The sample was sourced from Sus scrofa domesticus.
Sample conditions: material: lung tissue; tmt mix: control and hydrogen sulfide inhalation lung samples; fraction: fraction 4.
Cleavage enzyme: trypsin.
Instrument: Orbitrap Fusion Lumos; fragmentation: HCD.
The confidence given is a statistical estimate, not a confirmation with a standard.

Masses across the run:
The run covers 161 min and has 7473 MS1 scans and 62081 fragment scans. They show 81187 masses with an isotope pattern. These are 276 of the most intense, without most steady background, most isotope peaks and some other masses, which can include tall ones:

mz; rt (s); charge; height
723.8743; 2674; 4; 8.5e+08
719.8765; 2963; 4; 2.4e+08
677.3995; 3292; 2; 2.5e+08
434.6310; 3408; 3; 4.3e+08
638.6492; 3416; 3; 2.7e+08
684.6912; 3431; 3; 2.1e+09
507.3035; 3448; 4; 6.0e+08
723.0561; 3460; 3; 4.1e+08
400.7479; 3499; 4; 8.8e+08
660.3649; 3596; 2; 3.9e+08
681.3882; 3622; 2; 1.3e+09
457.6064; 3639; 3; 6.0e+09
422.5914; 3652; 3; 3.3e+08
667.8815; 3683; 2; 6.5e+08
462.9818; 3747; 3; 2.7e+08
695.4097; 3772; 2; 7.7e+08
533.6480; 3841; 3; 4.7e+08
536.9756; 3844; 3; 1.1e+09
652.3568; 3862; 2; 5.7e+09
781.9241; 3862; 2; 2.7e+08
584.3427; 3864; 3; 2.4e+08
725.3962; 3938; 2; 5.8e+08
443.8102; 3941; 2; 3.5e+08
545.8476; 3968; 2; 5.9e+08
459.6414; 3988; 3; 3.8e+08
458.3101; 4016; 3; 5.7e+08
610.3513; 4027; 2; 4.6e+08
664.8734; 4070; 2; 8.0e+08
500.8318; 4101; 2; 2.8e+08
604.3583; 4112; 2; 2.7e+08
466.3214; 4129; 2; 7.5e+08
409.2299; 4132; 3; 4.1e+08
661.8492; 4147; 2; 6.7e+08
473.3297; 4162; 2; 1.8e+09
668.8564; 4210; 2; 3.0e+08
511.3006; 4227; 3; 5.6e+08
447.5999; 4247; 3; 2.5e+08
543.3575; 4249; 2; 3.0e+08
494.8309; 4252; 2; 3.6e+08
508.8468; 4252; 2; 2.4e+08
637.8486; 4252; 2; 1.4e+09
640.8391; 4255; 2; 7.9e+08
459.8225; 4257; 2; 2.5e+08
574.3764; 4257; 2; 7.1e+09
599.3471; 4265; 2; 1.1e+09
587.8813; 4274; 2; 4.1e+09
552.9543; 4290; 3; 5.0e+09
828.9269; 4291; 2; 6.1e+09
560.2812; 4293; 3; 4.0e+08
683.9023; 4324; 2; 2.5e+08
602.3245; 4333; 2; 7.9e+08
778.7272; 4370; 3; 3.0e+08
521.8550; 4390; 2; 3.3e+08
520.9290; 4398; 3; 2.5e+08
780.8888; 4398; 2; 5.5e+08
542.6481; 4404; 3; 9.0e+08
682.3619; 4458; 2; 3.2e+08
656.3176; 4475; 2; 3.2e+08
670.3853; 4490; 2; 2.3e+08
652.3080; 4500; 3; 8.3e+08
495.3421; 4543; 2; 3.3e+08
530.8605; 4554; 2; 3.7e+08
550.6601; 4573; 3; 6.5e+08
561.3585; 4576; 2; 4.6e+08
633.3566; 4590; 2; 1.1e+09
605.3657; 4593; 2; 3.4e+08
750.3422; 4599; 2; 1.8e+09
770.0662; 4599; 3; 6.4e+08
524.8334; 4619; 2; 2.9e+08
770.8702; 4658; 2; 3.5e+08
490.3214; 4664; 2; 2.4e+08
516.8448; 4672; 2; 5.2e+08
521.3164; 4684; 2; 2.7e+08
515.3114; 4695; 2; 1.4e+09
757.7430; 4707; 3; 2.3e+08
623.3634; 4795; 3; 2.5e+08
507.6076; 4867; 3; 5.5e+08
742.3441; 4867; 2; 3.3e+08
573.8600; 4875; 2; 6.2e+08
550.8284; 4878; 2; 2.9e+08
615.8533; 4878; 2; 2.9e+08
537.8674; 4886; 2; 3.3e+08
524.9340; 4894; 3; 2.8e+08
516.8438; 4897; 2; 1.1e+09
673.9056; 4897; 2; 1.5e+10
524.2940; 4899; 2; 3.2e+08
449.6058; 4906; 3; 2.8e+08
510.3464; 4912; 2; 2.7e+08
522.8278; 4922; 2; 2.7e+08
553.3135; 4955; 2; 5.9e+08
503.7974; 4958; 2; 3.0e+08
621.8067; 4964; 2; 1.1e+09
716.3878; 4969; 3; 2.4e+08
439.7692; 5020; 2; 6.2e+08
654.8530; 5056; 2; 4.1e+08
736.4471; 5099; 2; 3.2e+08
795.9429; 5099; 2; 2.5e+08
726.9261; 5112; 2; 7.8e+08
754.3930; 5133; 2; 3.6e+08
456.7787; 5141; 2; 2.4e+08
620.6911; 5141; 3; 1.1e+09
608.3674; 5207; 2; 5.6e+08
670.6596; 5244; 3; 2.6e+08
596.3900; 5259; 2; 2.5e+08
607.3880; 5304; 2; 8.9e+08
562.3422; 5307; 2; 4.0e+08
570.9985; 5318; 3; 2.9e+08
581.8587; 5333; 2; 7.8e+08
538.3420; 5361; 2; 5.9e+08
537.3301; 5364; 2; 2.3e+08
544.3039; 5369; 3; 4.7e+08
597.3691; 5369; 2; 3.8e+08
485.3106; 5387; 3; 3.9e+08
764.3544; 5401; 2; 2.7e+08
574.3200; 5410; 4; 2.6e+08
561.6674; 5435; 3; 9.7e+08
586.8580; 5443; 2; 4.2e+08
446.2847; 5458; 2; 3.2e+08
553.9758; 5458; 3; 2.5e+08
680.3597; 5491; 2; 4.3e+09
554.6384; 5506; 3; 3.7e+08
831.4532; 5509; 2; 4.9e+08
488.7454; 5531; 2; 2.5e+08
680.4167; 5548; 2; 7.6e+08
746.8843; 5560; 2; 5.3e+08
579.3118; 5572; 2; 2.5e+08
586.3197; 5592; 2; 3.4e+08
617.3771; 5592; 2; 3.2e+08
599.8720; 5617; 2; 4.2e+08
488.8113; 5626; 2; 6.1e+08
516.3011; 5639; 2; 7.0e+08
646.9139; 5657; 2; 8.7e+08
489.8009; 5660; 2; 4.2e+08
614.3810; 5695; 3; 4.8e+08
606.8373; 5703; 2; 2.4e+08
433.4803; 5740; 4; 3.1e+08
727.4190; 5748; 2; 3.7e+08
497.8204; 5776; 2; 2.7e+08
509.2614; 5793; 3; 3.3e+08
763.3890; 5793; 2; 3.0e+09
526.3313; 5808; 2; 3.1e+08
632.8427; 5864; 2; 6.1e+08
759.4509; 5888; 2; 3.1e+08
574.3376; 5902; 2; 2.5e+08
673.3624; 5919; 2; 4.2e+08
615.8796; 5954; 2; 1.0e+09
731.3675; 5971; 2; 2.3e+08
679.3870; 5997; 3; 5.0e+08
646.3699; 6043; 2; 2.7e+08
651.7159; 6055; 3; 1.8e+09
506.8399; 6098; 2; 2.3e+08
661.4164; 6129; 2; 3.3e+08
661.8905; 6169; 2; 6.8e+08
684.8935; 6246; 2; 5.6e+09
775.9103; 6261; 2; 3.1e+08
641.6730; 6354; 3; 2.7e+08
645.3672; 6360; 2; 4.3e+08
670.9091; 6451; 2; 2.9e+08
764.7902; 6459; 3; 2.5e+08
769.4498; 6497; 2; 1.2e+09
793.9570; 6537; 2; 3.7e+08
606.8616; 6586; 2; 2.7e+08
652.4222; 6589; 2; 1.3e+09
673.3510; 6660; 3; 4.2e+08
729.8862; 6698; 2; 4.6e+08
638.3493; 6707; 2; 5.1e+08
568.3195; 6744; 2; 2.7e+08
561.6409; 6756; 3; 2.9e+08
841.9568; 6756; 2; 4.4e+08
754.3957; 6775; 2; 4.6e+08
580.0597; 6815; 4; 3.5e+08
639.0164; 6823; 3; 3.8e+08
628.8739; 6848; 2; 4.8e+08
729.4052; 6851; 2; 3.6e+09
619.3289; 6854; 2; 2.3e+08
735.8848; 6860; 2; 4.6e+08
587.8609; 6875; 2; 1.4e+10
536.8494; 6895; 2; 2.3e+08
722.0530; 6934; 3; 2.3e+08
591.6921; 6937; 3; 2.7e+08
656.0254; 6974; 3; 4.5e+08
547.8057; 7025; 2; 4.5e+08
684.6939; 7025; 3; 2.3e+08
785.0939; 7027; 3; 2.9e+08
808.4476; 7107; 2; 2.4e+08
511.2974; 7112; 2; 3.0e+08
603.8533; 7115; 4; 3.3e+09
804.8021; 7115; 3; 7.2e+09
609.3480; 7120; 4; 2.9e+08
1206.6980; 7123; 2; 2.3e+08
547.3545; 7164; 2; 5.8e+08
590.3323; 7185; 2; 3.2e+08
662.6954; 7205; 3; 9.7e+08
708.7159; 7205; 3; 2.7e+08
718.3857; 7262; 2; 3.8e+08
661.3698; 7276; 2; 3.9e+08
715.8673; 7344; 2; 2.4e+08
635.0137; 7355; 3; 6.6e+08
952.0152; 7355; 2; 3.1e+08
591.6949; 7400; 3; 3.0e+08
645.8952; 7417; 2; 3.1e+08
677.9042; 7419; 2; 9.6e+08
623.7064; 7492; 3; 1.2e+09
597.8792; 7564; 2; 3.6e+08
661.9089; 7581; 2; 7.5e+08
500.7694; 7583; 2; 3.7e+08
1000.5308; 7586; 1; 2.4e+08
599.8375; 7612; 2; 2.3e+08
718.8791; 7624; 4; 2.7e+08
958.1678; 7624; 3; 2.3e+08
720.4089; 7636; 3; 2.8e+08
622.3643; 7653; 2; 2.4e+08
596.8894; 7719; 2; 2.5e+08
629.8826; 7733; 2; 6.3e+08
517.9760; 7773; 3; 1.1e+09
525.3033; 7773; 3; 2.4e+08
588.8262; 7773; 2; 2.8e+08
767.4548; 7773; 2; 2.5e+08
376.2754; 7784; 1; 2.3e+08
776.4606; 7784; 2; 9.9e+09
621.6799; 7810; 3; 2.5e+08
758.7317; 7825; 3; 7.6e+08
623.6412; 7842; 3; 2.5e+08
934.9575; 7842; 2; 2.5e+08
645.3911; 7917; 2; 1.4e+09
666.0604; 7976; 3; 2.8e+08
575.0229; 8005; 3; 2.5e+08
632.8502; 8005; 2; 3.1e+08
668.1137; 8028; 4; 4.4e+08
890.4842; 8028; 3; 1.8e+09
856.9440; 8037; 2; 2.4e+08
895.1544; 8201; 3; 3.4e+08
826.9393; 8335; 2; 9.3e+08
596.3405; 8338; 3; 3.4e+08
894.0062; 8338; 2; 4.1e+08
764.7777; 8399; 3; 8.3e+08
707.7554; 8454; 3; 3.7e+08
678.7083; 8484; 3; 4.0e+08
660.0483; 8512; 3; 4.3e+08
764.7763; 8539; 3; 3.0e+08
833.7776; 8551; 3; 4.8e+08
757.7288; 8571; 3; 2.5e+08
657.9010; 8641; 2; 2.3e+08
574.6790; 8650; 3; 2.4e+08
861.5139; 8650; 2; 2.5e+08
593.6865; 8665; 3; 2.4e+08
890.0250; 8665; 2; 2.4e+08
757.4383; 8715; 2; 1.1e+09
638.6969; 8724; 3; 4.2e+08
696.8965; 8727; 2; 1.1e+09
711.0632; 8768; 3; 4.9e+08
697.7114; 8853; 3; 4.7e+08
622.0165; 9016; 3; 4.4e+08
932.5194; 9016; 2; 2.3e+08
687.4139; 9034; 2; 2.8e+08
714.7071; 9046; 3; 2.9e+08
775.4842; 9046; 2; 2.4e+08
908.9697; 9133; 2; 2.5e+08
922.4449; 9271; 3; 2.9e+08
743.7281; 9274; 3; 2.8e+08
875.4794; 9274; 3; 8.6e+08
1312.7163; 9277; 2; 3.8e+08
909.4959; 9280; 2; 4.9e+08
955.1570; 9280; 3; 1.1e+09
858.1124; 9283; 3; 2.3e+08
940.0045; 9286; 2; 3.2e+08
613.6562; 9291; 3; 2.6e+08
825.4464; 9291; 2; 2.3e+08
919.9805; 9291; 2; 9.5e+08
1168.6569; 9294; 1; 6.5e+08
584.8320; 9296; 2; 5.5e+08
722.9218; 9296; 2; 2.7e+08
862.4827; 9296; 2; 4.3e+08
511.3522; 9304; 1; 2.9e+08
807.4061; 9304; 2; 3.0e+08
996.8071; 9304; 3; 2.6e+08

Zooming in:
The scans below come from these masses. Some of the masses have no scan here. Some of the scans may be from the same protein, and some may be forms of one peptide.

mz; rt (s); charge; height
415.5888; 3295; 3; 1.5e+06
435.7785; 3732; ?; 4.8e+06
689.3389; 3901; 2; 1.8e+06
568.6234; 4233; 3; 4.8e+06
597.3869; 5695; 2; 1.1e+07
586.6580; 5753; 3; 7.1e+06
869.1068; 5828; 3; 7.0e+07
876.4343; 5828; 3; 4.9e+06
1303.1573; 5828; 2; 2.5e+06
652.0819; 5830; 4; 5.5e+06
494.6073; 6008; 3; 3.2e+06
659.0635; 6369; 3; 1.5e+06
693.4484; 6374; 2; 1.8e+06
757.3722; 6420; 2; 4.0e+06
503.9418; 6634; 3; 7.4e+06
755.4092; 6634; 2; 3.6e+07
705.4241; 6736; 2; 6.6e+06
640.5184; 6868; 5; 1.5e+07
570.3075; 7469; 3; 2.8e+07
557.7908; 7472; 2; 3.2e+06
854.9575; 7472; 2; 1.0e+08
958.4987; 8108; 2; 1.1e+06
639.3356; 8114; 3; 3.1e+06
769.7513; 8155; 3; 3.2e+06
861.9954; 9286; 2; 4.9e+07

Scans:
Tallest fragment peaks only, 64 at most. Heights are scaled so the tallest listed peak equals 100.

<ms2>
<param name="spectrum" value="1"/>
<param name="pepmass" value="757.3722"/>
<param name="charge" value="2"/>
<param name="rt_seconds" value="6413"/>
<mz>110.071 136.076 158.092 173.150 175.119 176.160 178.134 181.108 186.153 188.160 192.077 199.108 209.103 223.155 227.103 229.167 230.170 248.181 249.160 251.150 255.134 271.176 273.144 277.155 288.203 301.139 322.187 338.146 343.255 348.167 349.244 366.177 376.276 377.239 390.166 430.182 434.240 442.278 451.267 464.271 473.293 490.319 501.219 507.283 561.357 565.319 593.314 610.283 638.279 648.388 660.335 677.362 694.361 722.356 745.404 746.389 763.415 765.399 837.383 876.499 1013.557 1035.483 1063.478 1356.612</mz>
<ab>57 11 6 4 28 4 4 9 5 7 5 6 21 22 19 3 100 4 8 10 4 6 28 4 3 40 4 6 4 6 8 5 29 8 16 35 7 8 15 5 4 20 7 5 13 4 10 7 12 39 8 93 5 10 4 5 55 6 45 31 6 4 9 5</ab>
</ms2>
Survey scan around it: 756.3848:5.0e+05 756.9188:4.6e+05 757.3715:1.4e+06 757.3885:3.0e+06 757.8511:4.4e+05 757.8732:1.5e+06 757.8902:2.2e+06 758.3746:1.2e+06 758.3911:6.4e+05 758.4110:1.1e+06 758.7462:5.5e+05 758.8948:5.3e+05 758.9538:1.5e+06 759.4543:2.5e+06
Candidate peptides:
1) [+229.1629]-FSEEDPEYLR | 0.99
From: Adducin 2 (A0A8D0WJ06)
Annotated peaks:
136.076	imm. Y
158.092	y1-17
175.119	y1
230.170	tag ion
271.176	y2-17
288.203	y2
349.244	a1
377.239	b1
390.166	internal-PEY
434.240	y3-17
451.267	y3
464.271	b2
565.319	a3
593.314	b3
660.335	y5-17
677.362	y5
694.361	a4
722.356	b4
837.383	b5
1035.483	a7
1063.478	b7

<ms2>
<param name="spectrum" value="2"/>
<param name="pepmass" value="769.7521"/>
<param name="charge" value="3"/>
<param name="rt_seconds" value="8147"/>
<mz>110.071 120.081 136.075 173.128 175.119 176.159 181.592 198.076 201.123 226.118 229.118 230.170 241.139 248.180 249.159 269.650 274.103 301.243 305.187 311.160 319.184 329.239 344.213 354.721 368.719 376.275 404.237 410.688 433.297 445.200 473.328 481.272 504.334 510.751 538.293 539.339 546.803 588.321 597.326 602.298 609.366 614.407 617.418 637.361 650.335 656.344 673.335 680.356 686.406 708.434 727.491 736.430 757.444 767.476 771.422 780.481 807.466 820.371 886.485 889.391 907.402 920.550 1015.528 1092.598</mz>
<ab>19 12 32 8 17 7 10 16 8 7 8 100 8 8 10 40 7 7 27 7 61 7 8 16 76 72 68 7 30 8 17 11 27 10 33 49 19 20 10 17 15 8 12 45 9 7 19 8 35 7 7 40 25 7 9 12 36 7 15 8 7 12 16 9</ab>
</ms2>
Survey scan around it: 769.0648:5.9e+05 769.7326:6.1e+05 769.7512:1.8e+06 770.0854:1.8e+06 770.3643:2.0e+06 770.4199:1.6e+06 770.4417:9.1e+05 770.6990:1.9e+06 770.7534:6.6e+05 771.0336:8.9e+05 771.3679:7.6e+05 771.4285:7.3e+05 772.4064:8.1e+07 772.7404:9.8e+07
Candidate peptides:
1) [+229.1629]-NHGVVALGDTVEEAFYK[+229.1629] | 0.99
From: Adducin 2 (A0A8D0WJ06)
Annotated peaks:
110.071	imm. H
120.081	imm. F
136.075	imm. Y
173.128	internal-TV-28
201.123	internal-TV
229.118	internal-VE
230.170	tag ion
241.139	b2^2
269.650	b3^2
274.103	internal-GDT
319.184	b4^2
344.213	b1
368.719	b5^2
376.275	y1
404.237	b6^2
481.272	b2
538.293	b3
539.339	y2
546.803	b9^2
588.321	b10-18^2
597.326	b10^2
609.366	a4
637.361	b4
686.406	y3
708.434	a5
736.430	b5
757.444	y4
807.466	b6
886.485	y5
920.550	b7
1015.528	y6
1092.598	b9
Probably co-isolated: [+229.1629]-GEADAM[+15.9949]SLDGGYIYIAGK[+229.1629] (3+, m/z 769.06): y2 433.297, y3 504.334, b4 602.298, y4 617.418, b5 673.335, y5 780.481, b6 820.371, b7 907.402

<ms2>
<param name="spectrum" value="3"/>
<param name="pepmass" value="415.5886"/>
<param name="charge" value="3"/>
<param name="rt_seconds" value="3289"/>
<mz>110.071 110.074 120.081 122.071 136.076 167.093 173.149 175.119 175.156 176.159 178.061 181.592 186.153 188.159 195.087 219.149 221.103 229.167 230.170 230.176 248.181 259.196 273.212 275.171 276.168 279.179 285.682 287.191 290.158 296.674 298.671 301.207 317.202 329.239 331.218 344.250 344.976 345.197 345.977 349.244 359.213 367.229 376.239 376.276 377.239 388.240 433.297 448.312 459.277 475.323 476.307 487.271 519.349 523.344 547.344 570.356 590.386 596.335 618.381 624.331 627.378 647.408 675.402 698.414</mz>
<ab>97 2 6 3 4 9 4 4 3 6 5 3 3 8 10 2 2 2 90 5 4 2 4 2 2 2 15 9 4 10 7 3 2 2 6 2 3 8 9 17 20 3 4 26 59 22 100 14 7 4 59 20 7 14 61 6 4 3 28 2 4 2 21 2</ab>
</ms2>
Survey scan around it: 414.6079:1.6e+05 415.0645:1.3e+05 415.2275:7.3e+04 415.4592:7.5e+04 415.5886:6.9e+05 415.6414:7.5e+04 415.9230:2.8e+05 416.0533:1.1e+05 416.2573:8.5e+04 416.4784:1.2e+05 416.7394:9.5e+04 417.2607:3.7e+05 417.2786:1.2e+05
Candidate peptides:
1) [+229.1629]-FVAAGHGK[+229.1629] | 0.99
From: Lymphocyte-specific protein 1 (LSP1, A0A0B8S055)
Annotated peaks:
110.071	imm. H
120.081	imm. F
167.093	internal-GH-28
195.087	internal-GH
230.170	tag ion
285.682	y3^2
349.244	a1
376.276	y1
377.239	b1
433.297	y2
448.312	a2
476.307	b2
519.349	a3
547.344	b3
570.356	y3
590.386	a4
618.381	b4
627.378	y4
647.408	a5
675.402	b5
698.414	y5

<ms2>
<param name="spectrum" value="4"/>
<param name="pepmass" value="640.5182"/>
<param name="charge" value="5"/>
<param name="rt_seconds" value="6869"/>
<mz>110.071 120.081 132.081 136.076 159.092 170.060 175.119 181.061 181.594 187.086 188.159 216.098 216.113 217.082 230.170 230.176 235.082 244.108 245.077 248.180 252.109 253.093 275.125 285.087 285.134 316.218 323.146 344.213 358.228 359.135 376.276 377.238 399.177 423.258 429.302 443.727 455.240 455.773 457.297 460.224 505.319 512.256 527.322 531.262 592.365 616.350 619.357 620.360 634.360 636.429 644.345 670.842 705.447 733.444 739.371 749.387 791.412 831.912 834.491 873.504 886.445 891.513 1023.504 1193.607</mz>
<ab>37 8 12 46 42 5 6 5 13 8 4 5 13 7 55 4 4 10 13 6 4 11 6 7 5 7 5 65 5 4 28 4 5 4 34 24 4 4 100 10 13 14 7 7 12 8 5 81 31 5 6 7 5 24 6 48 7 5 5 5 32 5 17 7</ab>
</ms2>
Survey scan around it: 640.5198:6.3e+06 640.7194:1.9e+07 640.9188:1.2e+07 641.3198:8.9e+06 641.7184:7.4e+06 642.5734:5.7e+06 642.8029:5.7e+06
Candidate peptides:
1) [+229.1629]-NIYLTGWDESQANHFAVHHDEEK[+229.1629] | 0.99
From: NADPH oxidase 2 (CYBB, P52649)
Annotated peaks:
110.071	imm. H
120.081	imm. F
136.076	imm. Y
159.092	imm. W
216.098	internal-SQ
216.113	internal-GW-28
217.082	internal-ES
230.170	tag ion
244.108	internal-GW
245.077	internal-DE
252.109	internal-NH
253.093	internal-HD
275.125	internal-HH
285.134	internal-HF
316.218	a1
323.146	internal-ANH
344.213	b1
359.135	internal-GWD
376.276	y1
399.177	internal-NHF
429.302	a2
443.727	y5^2
455.240	internal-HFAV
457.297	b2
505.319	y2
512.256	y6^2
531.262	y11^3
592.365	a3
616.350	y3-18
620.360	b3
634.360	y3
670.842	y9^2
705.447	a4
733.444	b4
739.371	y10^2
749.387	y4
831.912	y12^2
834.491	b5
873.504	b6-18
886.445	y5
891.513	b6
1023.504	y6
1193.607	y8

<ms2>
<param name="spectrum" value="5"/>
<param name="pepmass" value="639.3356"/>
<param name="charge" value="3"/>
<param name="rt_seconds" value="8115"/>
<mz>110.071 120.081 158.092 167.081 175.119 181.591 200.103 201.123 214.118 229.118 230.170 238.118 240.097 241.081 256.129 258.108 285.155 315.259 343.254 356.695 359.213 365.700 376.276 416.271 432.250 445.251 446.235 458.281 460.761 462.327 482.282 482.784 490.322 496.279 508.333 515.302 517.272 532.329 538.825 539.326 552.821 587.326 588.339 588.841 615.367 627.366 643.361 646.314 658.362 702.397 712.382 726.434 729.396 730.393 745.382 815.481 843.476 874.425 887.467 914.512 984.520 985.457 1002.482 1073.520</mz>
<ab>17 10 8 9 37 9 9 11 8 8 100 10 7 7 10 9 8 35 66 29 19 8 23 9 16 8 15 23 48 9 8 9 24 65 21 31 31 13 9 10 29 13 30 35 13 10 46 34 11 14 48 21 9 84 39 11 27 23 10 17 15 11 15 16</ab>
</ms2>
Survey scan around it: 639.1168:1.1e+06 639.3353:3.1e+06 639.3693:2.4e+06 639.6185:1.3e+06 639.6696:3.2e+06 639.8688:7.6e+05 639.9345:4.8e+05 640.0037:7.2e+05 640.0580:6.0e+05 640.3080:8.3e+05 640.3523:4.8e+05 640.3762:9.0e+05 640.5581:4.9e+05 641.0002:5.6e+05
Candidate peptides:
1) [+229.1629]-EVGQSLAQEVEAAAER | 0.99
From: Alanine--tRNA ligase (AARS2, A0A287B287)
Annotated peaks:
158.092	y1-17
175.119	y1
214.118	internal-AAA
230.170	tag ion
285.155	internal-VGQ
359.213	b1
446.235	y4
458.281	b2
515.302	b3
517.272	y5
615.367	a4
643.361	b4
646.314	y6
702.397	a5
712.382	b5-18
730.393	b5
745.382	y7
815.481	a6
843.476	b6
874.425	y8
914.512	b7
985.457	y9-17
1002.482	y9
1073.520	y10

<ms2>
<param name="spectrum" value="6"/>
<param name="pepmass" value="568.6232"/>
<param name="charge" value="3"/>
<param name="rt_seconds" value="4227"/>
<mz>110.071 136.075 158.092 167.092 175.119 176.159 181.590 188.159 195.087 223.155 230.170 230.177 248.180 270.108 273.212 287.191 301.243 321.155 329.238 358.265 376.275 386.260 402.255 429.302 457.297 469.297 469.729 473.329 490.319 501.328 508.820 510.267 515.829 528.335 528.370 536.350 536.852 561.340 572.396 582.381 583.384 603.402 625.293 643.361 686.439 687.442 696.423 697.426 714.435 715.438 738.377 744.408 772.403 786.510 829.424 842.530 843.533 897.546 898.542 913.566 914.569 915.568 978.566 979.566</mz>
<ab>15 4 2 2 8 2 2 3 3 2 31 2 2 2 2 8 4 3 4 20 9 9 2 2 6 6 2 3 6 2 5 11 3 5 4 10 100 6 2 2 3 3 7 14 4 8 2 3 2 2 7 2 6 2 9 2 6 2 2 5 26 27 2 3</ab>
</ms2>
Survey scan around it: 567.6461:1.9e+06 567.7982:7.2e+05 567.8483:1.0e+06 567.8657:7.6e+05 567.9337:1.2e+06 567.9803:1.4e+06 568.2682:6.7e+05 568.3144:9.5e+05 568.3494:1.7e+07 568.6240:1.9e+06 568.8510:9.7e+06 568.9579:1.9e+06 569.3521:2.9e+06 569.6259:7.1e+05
Candidate peptides:
1) [+229.1629]-VGAADEGHIDTAYR | 0.99
From: Alanine--tRNA ligase (AARS2, A0A287B287)
Annotated peaks:
110.071	imm. H
136.075	imm. Y
158.092	y1-17
175.119	y1
230.170	tag ion
301.243	a1
321.155	y2-17
329.238	b1
358.265	a2
386.260	b2
429.302	a3
457.297	b3
510.267	y4
528.335	b4
625.293	y5
643.361	b5
738.377	y6
744.408	a6
772.403	b6
829.424	b7

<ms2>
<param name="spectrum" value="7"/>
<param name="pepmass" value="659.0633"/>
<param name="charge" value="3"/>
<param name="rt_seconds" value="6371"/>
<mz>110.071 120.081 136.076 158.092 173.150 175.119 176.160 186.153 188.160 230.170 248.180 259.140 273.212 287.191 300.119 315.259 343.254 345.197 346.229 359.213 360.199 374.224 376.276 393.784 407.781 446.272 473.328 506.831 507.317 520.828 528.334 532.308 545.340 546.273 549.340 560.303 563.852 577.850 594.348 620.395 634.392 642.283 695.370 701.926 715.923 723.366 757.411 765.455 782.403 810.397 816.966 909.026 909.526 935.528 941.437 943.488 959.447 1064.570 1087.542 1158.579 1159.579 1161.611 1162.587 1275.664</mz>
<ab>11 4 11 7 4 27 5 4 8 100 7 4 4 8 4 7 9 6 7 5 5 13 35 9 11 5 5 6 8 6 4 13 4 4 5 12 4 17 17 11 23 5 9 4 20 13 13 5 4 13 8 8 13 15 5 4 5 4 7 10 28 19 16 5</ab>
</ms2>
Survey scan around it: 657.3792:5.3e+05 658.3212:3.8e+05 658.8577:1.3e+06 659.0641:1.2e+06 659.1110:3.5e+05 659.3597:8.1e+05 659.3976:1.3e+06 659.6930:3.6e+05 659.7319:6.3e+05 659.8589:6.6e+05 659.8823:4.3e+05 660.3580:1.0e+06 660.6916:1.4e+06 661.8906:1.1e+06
Candidate peptides:
1) [+229.1629]-IK[+229.1629]NPEGGLYVAVTR | 0.99
From: NADPH oxidase 2 (CYBB, P52649)
Annotated peaks:
136.076	imm. Y
158.092	y1-17
175.119	y1
230.170	tag ion
259.140	y2-17
315.259	a1
343.254	b1
407.781	b3^2
446.272	y4
520.828	b5^2
545.340	y5
549.340	b6^2
577.850	b7^2
634.392	b8^2
715.923	b9^2
765.455	b10^2
816.966	y13^2
935.528	y9
1064.570	y10
1275.664	y12
Probably co-isolated: [+229.1629]-GSWYSMK[+229.1629] (2+, m/z 658.86): b2 374.224, y1 376.276, y2 507.317, b3 560.303, y3 594.348, b4 723.366, y4 757.411, b5 810.397, b6 941.437, y5 943.488

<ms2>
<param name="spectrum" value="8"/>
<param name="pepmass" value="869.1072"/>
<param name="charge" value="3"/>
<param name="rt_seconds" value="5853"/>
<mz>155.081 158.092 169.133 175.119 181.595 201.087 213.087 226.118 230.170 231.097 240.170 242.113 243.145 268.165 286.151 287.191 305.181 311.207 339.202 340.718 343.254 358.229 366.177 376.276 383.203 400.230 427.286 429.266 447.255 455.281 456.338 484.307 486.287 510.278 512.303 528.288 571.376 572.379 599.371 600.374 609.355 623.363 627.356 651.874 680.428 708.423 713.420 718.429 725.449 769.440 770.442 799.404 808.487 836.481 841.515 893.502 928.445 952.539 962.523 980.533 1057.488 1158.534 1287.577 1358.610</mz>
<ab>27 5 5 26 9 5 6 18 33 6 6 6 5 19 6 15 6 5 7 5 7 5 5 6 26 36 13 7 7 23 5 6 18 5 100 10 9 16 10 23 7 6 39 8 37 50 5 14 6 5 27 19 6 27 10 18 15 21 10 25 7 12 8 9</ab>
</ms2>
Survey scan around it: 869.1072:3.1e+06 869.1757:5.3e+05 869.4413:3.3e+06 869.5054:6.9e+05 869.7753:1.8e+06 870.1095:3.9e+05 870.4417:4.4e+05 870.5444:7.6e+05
Candidate peptides:
1) [+229.1629]-GPAGPVQGSPGLAETEEGDVQPQR | 0.99
From: Lymphocyte-specific protein 1 (LSP1, A0A0B8S055)
Annotated peaks:
155.081	internal-GP
158.092	y1-17
175.119	y1
201.087	internal-AE
213.087	internal-ET-18
226.118	internal-QP
230.170	tag ion
231.097	internal-ET
242.113	internal-GSP
268.165	internal-PGL
286.151	y2-17
287.191	b1
339.202	internal-PGLA
383.203	y3-17
400.230	y3
427.286	a3
455.281	b3
484.307	a4
510.278	y4-18
512.303	b4
528.288	y4
609.355	b5
627.356	y5
680.428	a6
708.423	b6
799.404	y7
808.487	a7
836.481	b7
893.502	b8
928.445	y8
952.539	a9
962.523	b9-18
980.533	b9
1057.488	y9
1158.534	y10
1287.577	y11
1358.610	y12

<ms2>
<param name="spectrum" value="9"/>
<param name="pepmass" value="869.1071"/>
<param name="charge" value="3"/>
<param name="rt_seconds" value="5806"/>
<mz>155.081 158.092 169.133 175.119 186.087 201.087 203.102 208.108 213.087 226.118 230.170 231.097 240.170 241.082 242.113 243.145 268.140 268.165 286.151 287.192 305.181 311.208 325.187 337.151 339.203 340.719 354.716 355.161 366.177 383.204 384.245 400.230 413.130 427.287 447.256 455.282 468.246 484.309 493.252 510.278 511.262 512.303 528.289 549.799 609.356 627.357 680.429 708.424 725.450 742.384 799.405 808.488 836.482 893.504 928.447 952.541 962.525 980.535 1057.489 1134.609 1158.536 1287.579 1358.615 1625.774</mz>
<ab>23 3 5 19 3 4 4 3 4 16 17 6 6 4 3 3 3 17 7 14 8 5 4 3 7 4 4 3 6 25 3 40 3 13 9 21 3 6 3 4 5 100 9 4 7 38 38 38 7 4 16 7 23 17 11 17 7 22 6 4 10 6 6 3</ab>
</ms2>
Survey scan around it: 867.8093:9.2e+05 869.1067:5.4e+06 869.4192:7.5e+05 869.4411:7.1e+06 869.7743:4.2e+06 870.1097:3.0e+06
Same precursor as scan 8. Shared peaks include scan 8's y4, y5, y7, y8, y9, y10, y11 and y12.
Candidate peptides:
1) [+229.1629]-GPAGPVQGSPGLAETEEGDVQPQR | 0.99
From: Lymphocyte-specific protein 1 (LSP1, A0A0B8S055)
Annotated peaks:
155.081	internal-GP
158.092	y1-17
175.119	y1
186.087	internal-QG
201.087	internal-AE
203.102	internal-ET-28
213.087	internal-ET-18
226.118	internal-QP
230.170	tag ion
231.097	internal-ET
242.113	internal-GSP
268.165	internal-PGL
286.151	y2-17
287.192	b1
325.187	internal-PVQ
339.203	internal-PGLA
383.204	y3-17
384.245	b2
400.230	y3
427.287	a3
455.282	b3
468.246	internal-PGLAE
484.309	a4
510.278	y4-18
511.262	y4-17
512.303	b4
528.289	y4
609.356	b5
627.357	y5
680.429	a6
708.424	b6
742.384	y6
799.405	y7
808.488	a7
836.482	b7
893.504	b8
928.447	y8
952.541	a9
962.525	b9-18
980.535	b9
1057.489	y9
1134.609	b11
1158.536	y10
1287.579	y11
1358.615	y12
1625.774	y15

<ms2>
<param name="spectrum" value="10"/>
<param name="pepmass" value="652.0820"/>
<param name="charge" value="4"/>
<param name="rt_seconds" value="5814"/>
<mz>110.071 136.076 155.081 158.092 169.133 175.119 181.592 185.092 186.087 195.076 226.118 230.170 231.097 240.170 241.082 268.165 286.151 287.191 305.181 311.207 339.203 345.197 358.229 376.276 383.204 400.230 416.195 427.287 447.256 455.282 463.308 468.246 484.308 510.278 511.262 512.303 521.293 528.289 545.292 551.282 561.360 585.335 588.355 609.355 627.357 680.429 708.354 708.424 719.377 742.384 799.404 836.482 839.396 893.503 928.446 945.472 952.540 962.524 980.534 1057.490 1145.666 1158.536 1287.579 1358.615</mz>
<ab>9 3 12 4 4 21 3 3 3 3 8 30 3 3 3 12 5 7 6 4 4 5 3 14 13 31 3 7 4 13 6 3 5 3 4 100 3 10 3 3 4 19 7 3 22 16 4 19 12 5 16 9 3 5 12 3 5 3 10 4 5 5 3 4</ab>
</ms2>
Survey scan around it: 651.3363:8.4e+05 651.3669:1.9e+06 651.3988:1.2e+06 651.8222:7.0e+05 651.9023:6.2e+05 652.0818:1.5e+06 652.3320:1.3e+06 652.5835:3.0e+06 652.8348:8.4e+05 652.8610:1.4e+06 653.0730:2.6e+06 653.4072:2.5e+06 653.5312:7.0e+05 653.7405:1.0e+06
The same neutral mass as scan 9, in a different charge state and at about the same time. Recurring here: that scan's y5, y6, y7, y8, y9, y10, y11 and y12.
Candidate peptides:
1) [+229.1629]-GPAGPVQGSPGLAETEEGDVQPQR | 0.99
From: Lymphocyte-specific protein 1 (LSP1, A0A0B8S055)
Annotated peaks:
155.081	internal-GP
158.092	y1-17
175.119	y1
185.092	internal-SP
186.087	internal-QG
226.118	internal-QP
230.170	tag ion
231.097	internal-ET
268.165	internal-PGL
286.151	y2-17
287.191	b1
339.203	internal-PGLA
383.204	y3-17
400.230	y3
427.287	a3
455.282	b3
468.246	internal-PGLAE
484.308	a4
510.278	y4-18
511.262	y4-17
512.303	b4
528.289	y4
609.355	b5
627.357	y5
680.429	a6
708.424	b6
742.384	y6
799.404	y7
836.482	b7
893.503	b8
928.446	y8
952.540	a9
962.524	b9-18
980.534	b9
1057.490	y9
1158.536	y10
1287.579	y11
1358.615	y12

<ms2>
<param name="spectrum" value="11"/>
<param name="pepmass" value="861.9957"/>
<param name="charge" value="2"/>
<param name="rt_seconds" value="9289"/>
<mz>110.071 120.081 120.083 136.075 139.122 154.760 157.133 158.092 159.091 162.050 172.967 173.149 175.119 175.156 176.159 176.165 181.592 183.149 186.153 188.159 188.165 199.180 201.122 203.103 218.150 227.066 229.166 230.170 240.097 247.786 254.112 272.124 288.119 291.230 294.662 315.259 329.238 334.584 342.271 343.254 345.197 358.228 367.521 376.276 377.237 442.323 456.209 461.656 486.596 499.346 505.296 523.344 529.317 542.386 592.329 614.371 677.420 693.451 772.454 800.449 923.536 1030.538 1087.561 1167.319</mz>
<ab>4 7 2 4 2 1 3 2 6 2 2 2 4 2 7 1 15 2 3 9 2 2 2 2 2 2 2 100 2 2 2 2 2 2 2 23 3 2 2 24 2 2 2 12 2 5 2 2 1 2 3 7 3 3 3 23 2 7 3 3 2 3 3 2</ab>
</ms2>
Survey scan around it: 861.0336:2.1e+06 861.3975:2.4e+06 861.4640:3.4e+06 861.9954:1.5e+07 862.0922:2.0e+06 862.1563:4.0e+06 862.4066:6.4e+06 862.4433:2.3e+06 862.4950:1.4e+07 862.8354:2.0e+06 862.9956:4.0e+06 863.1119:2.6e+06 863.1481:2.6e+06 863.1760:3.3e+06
Candidate peptides:
1) [+229.1629]-IVGDWTEGLFK[+229.1629] | 0.99
From: NADPH oxidase 2 (CYBB, P52649)
Annotated peaks:
120.081	imm. F
159.091	imm. W
230.170	tag ion
272.124	internal-VGD
288.119	internal-TEG
315.259	a1
343.254	b1
376.276	y1
442.323	b2
499.346	b3
523.344	y2
614.371	b4
693.451	y4
772.454	a5
800.449	b5
923.536	y6
1030.538	b7
1087.561	b8

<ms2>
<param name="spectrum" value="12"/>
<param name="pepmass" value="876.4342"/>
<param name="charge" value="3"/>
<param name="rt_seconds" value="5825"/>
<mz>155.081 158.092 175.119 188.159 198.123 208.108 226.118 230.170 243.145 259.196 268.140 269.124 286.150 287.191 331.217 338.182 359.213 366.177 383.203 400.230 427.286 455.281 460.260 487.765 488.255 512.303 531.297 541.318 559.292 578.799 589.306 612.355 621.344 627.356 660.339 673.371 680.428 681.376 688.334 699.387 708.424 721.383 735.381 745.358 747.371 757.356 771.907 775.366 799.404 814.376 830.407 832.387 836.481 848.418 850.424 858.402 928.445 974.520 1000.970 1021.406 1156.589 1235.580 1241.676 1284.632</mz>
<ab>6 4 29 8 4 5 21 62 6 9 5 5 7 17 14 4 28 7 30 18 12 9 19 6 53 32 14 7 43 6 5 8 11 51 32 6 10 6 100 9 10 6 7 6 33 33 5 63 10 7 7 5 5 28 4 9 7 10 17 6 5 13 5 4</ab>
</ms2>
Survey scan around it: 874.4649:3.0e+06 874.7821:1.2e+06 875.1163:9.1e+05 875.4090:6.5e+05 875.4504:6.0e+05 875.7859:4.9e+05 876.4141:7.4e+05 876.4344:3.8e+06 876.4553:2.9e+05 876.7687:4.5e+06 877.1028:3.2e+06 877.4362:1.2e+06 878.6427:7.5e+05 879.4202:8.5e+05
Candidate peptides:
1) [+229.1629]-GPAGPVQGSPGLAETEEGDVQPQR with a sodium ion in place of a proton (+21.982 Da); the site is not settled | 0.40
2) anything else | 0.60
From: Lymphocyte-specific protein 1 (LSP1, A0A0B8S055), if the peptide is right
Annotated peaks:
158.092	y1-17
175.119	y1
226.118	internal-PAG
230.170	tag ion
259.196	a1
286.150	y2-17
287.191	b1
383.203	y3-17
400.230	y3
427.286	a3
455.281	b3
512.303	b4
627.356	y5
680.428	a6
708.424	b6
799.404	y7
836.481	b7
928.445	y8
1000.970	y19-18^2

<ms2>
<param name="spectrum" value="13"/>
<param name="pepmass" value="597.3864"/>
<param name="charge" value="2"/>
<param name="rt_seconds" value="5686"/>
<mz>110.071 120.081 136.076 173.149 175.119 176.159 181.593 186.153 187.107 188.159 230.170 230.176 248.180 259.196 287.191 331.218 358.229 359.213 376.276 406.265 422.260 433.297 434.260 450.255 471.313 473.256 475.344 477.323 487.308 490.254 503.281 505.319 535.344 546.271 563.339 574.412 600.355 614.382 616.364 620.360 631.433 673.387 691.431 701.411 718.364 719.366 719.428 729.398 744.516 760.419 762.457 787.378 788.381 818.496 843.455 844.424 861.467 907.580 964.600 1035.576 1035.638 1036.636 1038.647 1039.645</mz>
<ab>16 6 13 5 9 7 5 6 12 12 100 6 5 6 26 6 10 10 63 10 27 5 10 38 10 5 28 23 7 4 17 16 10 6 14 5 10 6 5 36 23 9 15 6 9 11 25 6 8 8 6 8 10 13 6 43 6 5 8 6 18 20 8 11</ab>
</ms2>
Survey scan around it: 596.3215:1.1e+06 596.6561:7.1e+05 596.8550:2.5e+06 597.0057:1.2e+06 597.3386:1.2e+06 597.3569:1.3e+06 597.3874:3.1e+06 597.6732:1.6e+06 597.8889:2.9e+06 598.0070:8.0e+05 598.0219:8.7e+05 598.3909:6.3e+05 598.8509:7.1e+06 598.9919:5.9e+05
Candidate peptides:
1) [+229.1629]-GYIGVVK[+229.1629] | 0.99
From: Transcription elongation factor SPT5 (A0A480R8E3)
Annotated peaks:
136.076	imm. Y
230.170	tag ion
259.196	a1
287.191	b1
376.276	y1
422.260	a2
450.255	b2
475.344	y2
535.344	a3
563.339	b3
574.412	y3
620.360	b4
631.433	y4
691.431	a5
701.411	b5-18
719.428	b5
744.516	y5
818.496	b6
907.580	y6

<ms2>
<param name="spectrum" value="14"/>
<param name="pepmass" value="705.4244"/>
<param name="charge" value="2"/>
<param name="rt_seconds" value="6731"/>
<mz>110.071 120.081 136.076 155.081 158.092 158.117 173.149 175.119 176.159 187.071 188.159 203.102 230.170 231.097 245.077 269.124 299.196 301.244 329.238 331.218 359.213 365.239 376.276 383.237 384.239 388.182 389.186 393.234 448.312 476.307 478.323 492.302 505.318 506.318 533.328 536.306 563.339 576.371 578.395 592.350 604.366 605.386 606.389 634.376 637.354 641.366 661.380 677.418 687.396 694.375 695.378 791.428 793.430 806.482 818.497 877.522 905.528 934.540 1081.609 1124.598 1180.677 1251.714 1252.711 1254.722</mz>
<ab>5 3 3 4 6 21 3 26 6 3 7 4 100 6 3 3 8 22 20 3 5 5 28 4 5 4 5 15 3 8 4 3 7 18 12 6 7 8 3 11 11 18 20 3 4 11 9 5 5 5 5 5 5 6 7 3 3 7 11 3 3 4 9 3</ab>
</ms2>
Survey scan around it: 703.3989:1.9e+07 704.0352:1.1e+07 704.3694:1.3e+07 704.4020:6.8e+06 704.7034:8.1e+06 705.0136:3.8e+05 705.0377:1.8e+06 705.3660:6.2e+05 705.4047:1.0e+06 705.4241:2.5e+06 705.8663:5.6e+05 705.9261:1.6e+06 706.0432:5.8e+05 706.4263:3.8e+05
Candidate peptides:
1) [+229.1629]-VFGATLSEK[+229.1629] | 0.99
From: Heat shock 70 kDa protein 13 (HSPA13, A0A8W4FMK4)
Annotated peaks:
120.081	imm. F
230.170	tag ion
301.244	a1
329.238	b1
376.276	y1
448.312	a2
476.307	b2
505.318	y2
533.328	b3
576.371	a4
592.350	y3
604.366	b4
687.396	b5-18
806.482	y5
818.497	b6
877.522	y6
905.528	b7
934.540	y7
1081.609	y8
Probably co-isolated: [+229.1629]-YLVVNADEGEPGTC[+57.0215]K[+229.1629] (3+, m/z 704.04): b2 506.318, y2 536.306, b3 605.386, y3 637.354, y4 694.375, y5 791.428

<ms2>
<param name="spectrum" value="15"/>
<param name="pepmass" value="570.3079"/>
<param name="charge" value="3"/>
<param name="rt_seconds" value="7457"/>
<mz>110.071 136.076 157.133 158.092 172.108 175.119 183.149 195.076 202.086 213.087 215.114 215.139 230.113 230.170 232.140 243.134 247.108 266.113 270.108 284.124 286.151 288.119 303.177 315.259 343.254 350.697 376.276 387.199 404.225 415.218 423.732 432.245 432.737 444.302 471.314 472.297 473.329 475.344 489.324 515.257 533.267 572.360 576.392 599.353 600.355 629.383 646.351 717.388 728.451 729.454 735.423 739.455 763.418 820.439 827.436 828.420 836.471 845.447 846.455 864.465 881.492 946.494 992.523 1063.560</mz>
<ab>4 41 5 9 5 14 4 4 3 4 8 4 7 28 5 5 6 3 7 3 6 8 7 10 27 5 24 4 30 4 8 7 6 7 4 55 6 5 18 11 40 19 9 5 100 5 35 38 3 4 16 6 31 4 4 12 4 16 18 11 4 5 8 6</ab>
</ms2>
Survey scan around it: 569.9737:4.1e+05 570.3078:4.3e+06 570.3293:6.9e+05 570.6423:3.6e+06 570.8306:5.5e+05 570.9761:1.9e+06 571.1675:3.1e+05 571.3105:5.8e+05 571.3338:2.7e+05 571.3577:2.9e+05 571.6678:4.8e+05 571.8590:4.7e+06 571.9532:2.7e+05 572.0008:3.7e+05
Candidate peptides:
1) [+229.1629]-LEQYTQAIETAGR | 0.99
From: Lymphocyte-specific protein 1 (LSP1, A0A0B8S055)
Annotated peaks:
136.076	imm. Y
158.092	y1-17
175.119	y1
215.114	y2-17
215.139	internal-IE-28
230.113	internal-TQ
230.170	tag ion
232.140	y2
243.134	internal-IE
286.151	y3-17
303.177	y3
315.259	a1
343.254	b1
387.199	y4-17
404.225	y4
415.218	internal-AIET
444.302	a2
472.297	b2
515.257	y5-18
533.267	y5
572.360	a3
600.355	b3
646.351	y6
717.388	y7
735.423	a4
763.418	b4
827.436	y8-18
828.420	y8-17
836.471	a5
845.447	y8
846.455	b5-18
864.465	b5
946.494	y9
992.523	b6
1063.560	b7

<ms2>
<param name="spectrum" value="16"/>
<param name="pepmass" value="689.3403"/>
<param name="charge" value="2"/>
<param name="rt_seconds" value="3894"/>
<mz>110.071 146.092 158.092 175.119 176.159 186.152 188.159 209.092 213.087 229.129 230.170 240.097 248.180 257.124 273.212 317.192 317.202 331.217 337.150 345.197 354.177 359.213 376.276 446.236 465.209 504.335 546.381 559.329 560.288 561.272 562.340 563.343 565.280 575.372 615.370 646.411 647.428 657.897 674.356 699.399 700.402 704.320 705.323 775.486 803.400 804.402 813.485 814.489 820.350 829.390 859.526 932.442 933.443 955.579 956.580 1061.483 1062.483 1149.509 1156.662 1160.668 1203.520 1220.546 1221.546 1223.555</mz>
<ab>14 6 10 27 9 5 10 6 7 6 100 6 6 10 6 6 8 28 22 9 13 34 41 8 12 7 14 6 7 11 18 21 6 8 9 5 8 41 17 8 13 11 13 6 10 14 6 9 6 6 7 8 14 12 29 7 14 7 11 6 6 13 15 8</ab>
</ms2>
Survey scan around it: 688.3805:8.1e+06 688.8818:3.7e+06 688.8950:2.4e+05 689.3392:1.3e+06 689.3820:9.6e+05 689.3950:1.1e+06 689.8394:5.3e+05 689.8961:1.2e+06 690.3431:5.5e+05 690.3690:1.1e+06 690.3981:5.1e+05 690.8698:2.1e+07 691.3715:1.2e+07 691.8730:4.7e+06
Candidate peptides:
1) [+229.1629]-SLEDEEEAAR | 0.90
From: Lymphocyte-specific protein 1 (LSP1, A0A0B8S055)
Annotated peaks:
158.092	y1-17
175.119	y1
229.129	y2-17
230.170	tag ion
317.192	y3
317.202	b1
446.236	y4
559.329	b3
674.356	b4
704.320	y6
803.400	b5
932.442	b6
1061.483	b7

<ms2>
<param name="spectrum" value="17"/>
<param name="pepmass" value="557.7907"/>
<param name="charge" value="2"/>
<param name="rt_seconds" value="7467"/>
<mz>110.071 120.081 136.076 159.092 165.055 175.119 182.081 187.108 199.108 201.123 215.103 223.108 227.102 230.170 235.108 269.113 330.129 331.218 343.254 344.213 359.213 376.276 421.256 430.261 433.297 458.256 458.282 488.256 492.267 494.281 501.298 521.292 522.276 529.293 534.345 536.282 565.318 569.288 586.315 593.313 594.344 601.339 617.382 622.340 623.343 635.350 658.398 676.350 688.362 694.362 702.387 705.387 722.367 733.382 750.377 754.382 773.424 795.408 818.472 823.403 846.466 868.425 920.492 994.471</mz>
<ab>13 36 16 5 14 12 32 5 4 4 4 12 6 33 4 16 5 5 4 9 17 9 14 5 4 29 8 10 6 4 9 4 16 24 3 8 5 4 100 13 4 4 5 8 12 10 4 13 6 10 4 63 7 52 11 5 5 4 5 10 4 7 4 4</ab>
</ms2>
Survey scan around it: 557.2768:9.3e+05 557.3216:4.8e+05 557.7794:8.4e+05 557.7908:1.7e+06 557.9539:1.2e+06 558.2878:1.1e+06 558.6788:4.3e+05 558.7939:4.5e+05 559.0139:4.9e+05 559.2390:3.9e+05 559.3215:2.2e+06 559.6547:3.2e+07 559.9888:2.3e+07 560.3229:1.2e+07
Candidate peptides:
1) [+229.1629]-NNAGFLSY | 0.99
From: NADPH oxidase 2 (CYBB, P52649)
Annotated peaks:
120.081	imm. F
136.076	imm. Y
182.081	y1
201.123	internal-LS
230.170	tag ion
269.113	y2
344.213	b1
430.261	a2
458.256	b2
501.298	a3
529.293	b3
569.288	b4-17
586.315	b4
705.387	a5
733.382	b5
818.472	a6
846.466	b6

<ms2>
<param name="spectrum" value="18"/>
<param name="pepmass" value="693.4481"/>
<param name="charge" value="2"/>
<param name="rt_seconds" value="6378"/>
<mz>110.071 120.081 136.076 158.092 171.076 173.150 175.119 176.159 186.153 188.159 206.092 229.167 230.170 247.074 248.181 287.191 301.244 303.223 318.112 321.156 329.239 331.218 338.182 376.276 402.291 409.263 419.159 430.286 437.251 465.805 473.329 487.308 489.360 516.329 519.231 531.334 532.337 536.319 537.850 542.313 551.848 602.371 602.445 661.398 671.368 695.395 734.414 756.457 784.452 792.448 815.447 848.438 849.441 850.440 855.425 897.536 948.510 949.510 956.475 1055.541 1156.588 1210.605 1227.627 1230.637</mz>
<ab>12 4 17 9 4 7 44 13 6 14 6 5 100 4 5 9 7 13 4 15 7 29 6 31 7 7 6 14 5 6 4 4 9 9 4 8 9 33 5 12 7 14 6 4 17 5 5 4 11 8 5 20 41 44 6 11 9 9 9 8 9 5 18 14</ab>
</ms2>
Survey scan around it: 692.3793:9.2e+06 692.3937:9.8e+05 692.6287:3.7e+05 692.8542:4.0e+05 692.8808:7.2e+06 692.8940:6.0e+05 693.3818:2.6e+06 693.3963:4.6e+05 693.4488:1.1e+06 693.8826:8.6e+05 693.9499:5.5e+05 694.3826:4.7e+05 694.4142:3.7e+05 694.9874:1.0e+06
Candidate peptides:
1) [+229.1629]-VNNNLLIK[+229.1629] | 0.90
From: Glycerophosphodiester phosphodiesterase domain containing 1 (LOC100739561, A0A8D1DTM7)
Annotated peaks:
230.170	tag ion
301.244	a1
329.239	b1
376.276	y1
489.360	y2
602.445	y3
671.368	b4
756.457	a5
784.452	b5
897.536	b6

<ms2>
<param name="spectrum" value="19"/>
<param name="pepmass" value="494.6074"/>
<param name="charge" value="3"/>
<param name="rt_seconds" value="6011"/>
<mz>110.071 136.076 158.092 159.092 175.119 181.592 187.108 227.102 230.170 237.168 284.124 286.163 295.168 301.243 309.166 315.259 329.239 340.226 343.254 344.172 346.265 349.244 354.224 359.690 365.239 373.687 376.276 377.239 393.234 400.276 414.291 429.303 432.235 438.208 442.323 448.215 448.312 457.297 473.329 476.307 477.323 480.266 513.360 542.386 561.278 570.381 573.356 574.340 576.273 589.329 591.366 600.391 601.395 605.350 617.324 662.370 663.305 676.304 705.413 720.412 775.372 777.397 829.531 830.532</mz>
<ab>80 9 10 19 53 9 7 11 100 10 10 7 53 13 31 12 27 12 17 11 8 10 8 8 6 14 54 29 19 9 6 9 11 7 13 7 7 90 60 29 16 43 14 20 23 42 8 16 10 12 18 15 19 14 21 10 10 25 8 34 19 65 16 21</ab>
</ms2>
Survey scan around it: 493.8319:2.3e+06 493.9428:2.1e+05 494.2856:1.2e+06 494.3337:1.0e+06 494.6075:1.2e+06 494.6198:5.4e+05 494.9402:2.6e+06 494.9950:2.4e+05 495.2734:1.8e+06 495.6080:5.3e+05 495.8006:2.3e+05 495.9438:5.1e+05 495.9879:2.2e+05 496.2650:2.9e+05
Candidate peptides:
1) [+229.1629]-VQLHVDEAWR | 0.99
From: Alanine--tRNA ligase (AARS2, A0A287B287)
Annotated peaks:
110.071	imm. H
158.092	y1-17
159.092	imm. W
175.119	y1
230.170	tag ion
301.243	a1
329.239	b1
344.172	y2-17
354.224	b4^2
429.303	a2
432.235	y3
457.297	b2
542.386	a3
561.278	y4
570.381	b3
676.304	y5
775.372	y6

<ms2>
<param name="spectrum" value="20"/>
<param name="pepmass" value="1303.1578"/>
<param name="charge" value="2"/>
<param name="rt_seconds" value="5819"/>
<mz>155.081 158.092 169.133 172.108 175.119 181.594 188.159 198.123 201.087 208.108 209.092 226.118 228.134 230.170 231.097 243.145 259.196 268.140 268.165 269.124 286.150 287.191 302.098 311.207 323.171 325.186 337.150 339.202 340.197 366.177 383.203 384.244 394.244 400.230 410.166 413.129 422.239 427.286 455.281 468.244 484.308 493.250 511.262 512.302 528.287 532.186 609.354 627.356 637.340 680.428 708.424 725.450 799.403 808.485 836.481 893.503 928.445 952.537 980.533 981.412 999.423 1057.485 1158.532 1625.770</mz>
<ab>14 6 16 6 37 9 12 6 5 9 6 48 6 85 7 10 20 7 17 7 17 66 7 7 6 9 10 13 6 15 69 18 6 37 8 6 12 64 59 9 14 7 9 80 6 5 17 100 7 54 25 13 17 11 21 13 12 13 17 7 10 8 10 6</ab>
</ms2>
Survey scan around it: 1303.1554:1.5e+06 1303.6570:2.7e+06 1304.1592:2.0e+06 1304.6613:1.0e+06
Same neutral mass as scan 8, in a different charge state. Recurring here: that scan's y1, y3, y4, y5, y7, y8, y9 and y10.
Candidate peptides:
1) [+229.1629]-GPAGPVQGSPGLAETEEGDVQPQR | 0.99
From: Lymphocyte-specific protein 1 (LSP1, A0A0B8S055)
Annotated peaks:
155.081	internal-GP
158.092	y1-17
175.119	y1
198.123	internal-QP-28
201.087	internal-AE
226.118	internal-QP
228.134	internal-VQ
230.170	tag ion
231.097	internal-ET
259.196	a1
268.165	internal-PGL
286.150	y2-17
287.191	b1
302.098	internal-EGD
323.171	internal-PAGP
325.186	internal-PVQ
339.202	internal-PGLA
383.203	y3-17
384.244	b2
400.230	y3
422.239	internal-PAGPV
427.286	a3
455.281	b3
468.244	internal-PGLAE
484.308	a4
511.262	y4-17
512.302	b4
528.287	y4
609.354	b5
627.356	y5
680.428	a6
708.424	b6
799.403	y7
808.485	a7
836.481	b7
893.503	b8
928.445	y8
952.537	a9
980.533	b9
1057.485	y9
1158.532	y10
1625.770	y15

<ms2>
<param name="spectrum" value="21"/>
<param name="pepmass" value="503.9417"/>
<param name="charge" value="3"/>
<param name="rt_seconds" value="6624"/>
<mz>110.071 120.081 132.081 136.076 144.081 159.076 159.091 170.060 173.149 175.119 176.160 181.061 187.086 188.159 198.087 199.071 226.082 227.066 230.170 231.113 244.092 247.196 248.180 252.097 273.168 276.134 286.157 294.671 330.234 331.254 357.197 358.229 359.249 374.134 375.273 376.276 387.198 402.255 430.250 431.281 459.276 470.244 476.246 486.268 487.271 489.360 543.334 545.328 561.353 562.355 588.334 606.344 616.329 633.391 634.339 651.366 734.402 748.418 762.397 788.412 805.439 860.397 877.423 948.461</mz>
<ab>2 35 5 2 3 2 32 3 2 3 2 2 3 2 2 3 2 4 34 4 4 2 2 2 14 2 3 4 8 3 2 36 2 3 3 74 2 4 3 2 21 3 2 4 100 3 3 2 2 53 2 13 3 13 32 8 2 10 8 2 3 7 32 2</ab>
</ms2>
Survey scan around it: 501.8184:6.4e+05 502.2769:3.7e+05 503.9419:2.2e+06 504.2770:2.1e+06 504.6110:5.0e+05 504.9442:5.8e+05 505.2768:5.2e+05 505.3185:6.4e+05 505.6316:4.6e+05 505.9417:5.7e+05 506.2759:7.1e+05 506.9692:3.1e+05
Candidate peptides:
1) [+229.1629]-QEFQDAWK[+229.1629] | 0.99
From: NADPH oxidase 2 (CYBB, P52649)
Annotated peaks:
120.081	imm. F
159.091	imm. W
230.170	tag ion
244.092	internal-QD
273.168	y2-17^2
276.134	internal-FQ
330.234	a1
358.229	b1
359.249	y1-17
376.276	y1
459.276	a2
470.244	b2-17
487.271	b2
545.328	y2-17
562.355	y2
606.344	a3
616.329	b3-18
633.391	y3
634.339	b3
734.402	a4
748.418	y4
762.397	b4
860.397	b5-17
877.423	b5
948.461	b6

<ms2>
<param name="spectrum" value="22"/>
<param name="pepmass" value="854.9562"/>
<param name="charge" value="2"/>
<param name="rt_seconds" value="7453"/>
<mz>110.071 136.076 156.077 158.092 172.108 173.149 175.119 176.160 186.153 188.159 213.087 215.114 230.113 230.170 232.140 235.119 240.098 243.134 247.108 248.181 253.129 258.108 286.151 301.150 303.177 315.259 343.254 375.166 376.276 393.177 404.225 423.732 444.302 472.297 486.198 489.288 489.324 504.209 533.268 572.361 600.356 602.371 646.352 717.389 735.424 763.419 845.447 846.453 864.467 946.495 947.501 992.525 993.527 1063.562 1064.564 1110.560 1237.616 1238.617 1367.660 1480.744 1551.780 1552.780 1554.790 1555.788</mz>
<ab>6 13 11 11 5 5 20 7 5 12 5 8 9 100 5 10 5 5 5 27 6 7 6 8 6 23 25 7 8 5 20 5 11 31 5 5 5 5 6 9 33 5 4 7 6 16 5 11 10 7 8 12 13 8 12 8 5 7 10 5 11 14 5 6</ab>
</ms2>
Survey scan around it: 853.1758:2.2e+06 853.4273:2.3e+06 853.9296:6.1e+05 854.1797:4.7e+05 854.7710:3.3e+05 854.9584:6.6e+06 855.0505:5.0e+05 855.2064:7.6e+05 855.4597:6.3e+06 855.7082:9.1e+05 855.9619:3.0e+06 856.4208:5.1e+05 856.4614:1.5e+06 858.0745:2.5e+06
Same neutral mass as scan 15, in a different charge state and at about the same time. The peaks in common include that scan's y2, y3, y4, y5, y6, y7, y8 and y9.
Candidate peptides:
1) [+229.1629]-LEQYTQAIETAGR | 0.99
From: Lymphocyte-specific protein 1 (LSP1, A0A0B8S055)
Annotated peaks:
136.076	imm. Y
158.092	y1-17
175.119	y1
215.114	y2-17
230.113	internal-TQ
230.170	tag ion
232.140	y2
240.098	internal-EQ-18
243.134	internal-IE
258.108	internal-EQ
286.151	y3-17
301.150	internal-TQA
303.177	y3
315.259	a1
343.254	b1
375.166	internal-QYT-18
393.177	internal-QYT
404.225	y4
444.302	a2
472.297	b2
533.268	y5
572.361	a3
600.356	b3
646.352	y6
717.389	y7
735.424	a4
763.419	b4
845.447	y8
864.467	b5
946.495	y9
947.501	y9+i
992.525	b6
993.527	b6+i
1063.562	b7
1237.616	y11
1238.617	y11+i

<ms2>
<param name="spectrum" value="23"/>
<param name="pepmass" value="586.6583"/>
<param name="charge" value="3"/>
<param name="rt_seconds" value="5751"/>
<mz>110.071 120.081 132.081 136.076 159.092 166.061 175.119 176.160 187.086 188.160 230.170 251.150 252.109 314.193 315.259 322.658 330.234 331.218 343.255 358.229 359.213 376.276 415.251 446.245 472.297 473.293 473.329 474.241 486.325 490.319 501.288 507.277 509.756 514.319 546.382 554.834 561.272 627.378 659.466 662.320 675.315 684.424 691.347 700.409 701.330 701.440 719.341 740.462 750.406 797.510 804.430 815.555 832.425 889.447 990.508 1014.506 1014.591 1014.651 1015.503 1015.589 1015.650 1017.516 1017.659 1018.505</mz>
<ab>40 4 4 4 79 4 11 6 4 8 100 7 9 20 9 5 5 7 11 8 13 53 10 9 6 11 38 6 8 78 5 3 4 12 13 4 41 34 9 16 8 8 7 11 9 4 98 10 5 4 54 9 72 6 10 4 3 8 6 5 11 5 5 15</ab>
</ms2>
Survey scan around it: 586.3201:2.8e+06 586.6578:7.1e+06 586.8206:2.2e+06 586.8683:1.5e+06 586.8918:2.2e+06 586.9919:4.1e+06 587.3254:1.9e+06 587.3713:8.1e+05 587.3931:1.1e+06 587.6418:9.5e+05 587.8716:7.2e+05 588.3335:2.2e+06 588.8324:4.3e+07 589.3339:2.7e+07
Candidate peptides:
1) [+229.1629]-ESDTGLWLHNK[+229.1629] | 0.99
From: HDAg domain-containing protein (A0A4X1SZU2)
Annotated peaks:
110.071	imm. H
159.092	imm. W
230.170	tag ion
251.150	internal-LH
252.109	internal-HN
314.193	y3^2
331.218	a1
359.213	b1
376.276	y1
446.245	b2
473.293	y2-17
490.319	y2
561.272	b3
627.378	y3
662.320	b4
691.347	a5
701.330	b5-18
719.341	b5
740.462	y4
804.430	a6
832.425	b6
990.508	a7
1018.505	b7

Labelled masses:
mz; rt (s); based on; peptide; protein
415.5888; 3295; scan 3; [+229.1629]-FVAAGHGK[+229.1629]; LSP1
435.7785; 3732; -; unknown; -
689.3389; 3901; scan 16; [+229.1629]-SLEDEEEAAR; LSP1
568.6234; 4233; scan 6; [+229.1629]-VGAADEGHIDTAYR; AARS2
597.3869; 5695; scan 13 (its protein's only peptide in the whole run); [+229.1629]-GYIGVVK[+229.1629]; Transcription elongation factor SPT5 (A0A480R8E3) (rests on one peptide)
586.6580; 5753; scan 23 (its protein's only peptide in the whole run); [+229.1629]-ESDTGLWLHNK[+229.1629]; HDAg domain-containing protein (A0A4X1SZU2) (rests on one peptide)
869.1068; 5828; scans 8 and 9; [+229.1629]-GPAGPVQGSPGLAETEEGDVQPQR; LSP1
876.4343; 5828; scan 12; [+229.1629]-GPAGPVQGSPGLAETEEGDVQPQR with a sodium ion in place of a proton (+21.982 Da); the site is not settled (only a guess); LSP1, if the peptide is right
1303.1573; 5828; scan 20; [+229.1629]-GPAGPVQGSPGLAETEEGDVQPQR; LSP1
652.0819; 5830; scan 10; [+229.1629]-GPAGPVQGSPGLAETEEGDVQPQR; LSP1
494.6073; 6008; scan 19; [+229.1629]-VQLHVDEAWR; AARS2
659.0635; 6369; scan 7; [+229.1629]-IK[+229.1629]NPEGGLYVAVTR; CYBB
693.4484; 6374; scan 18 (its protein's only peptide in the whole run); [+229.1629]-VNNNLLIK[+229.1629]; Glycerophosphodiester phosphodiesterase domain containing 1 (A0A8D1DTM7) (rests on one peptide)
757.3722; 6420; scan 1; [+229.1629]-FSEEDPEYLR; Adducin 2 (A0A8D0WJ06)
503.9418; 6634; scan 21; [+229.1629]-QEFQDAWK[+229.1629]; CYBB
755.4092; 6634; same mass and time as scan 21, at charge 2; [+229.1629]-QEFQDAWK[+229.1629]; CYBB
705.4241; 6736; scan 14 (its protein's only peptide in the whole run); [+229.1629]-VFGATLSEK[+229.1629]; HSPA13 (rests on one peptide)
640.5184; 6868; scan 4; [+229.1629]-NIYLTGWDESQANHFAVHHDEEK[+229.1629]; CYBB
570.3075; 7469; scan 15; [+229.1629]-LEQYTQAIETAGR; LSP1
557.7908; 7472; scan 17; [+229.1629]-NNAGFLSY; CYBB
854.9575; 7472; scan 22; [+229.1629]-LEQYTQAIETAGR; LSP1
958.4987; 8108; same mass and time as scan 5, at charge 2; [+229.1629]-EVGQSLAQEVEAAAER; AARS2
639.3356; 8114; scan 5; [+229.1629]-EVGQSLAQEVEAAAER; AARS2
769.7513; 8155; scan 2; [+229.1629]-NHGVVALGDTVEEAFYK[+229.1629]; Adducin 2 (A0A8D0WJ06)
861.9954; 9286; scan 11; [+229.1629]-IVGDWTEGLFK[+229.1629]; CYBB

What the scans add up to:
- Scans 1 and 2: 2 peptides of Adducin 2 (A0A8D0WJ06). These scans cover residues 25-34 and 290-306 of its 725 residues.
- Scans 3, 8, 9, 10, 15, 16, 20 and 22: 4 peptides of Lymphocyte-specific protein 1 (LSP1, A0A0B8S055). These scans cover residues 29-38, 161-184, 245-257 and 334-341 of its 353 residues. Scan 12 may belong here too.
- Scans 4, 7, 11, 17 and 21: 5 peptides of NADPH oxidase 2 (CYBB, P52649). These scans cover residues 160-173, 357-367, 374-381 and 469-499 of its 570 residues.
- Scans 5, 6 and 19: 3 peptides of Alanine--tRNA ligase (AARS2, A0A287B287). These scans cover residues 335-348, 642-651 and 817-832 of its 1015 residues.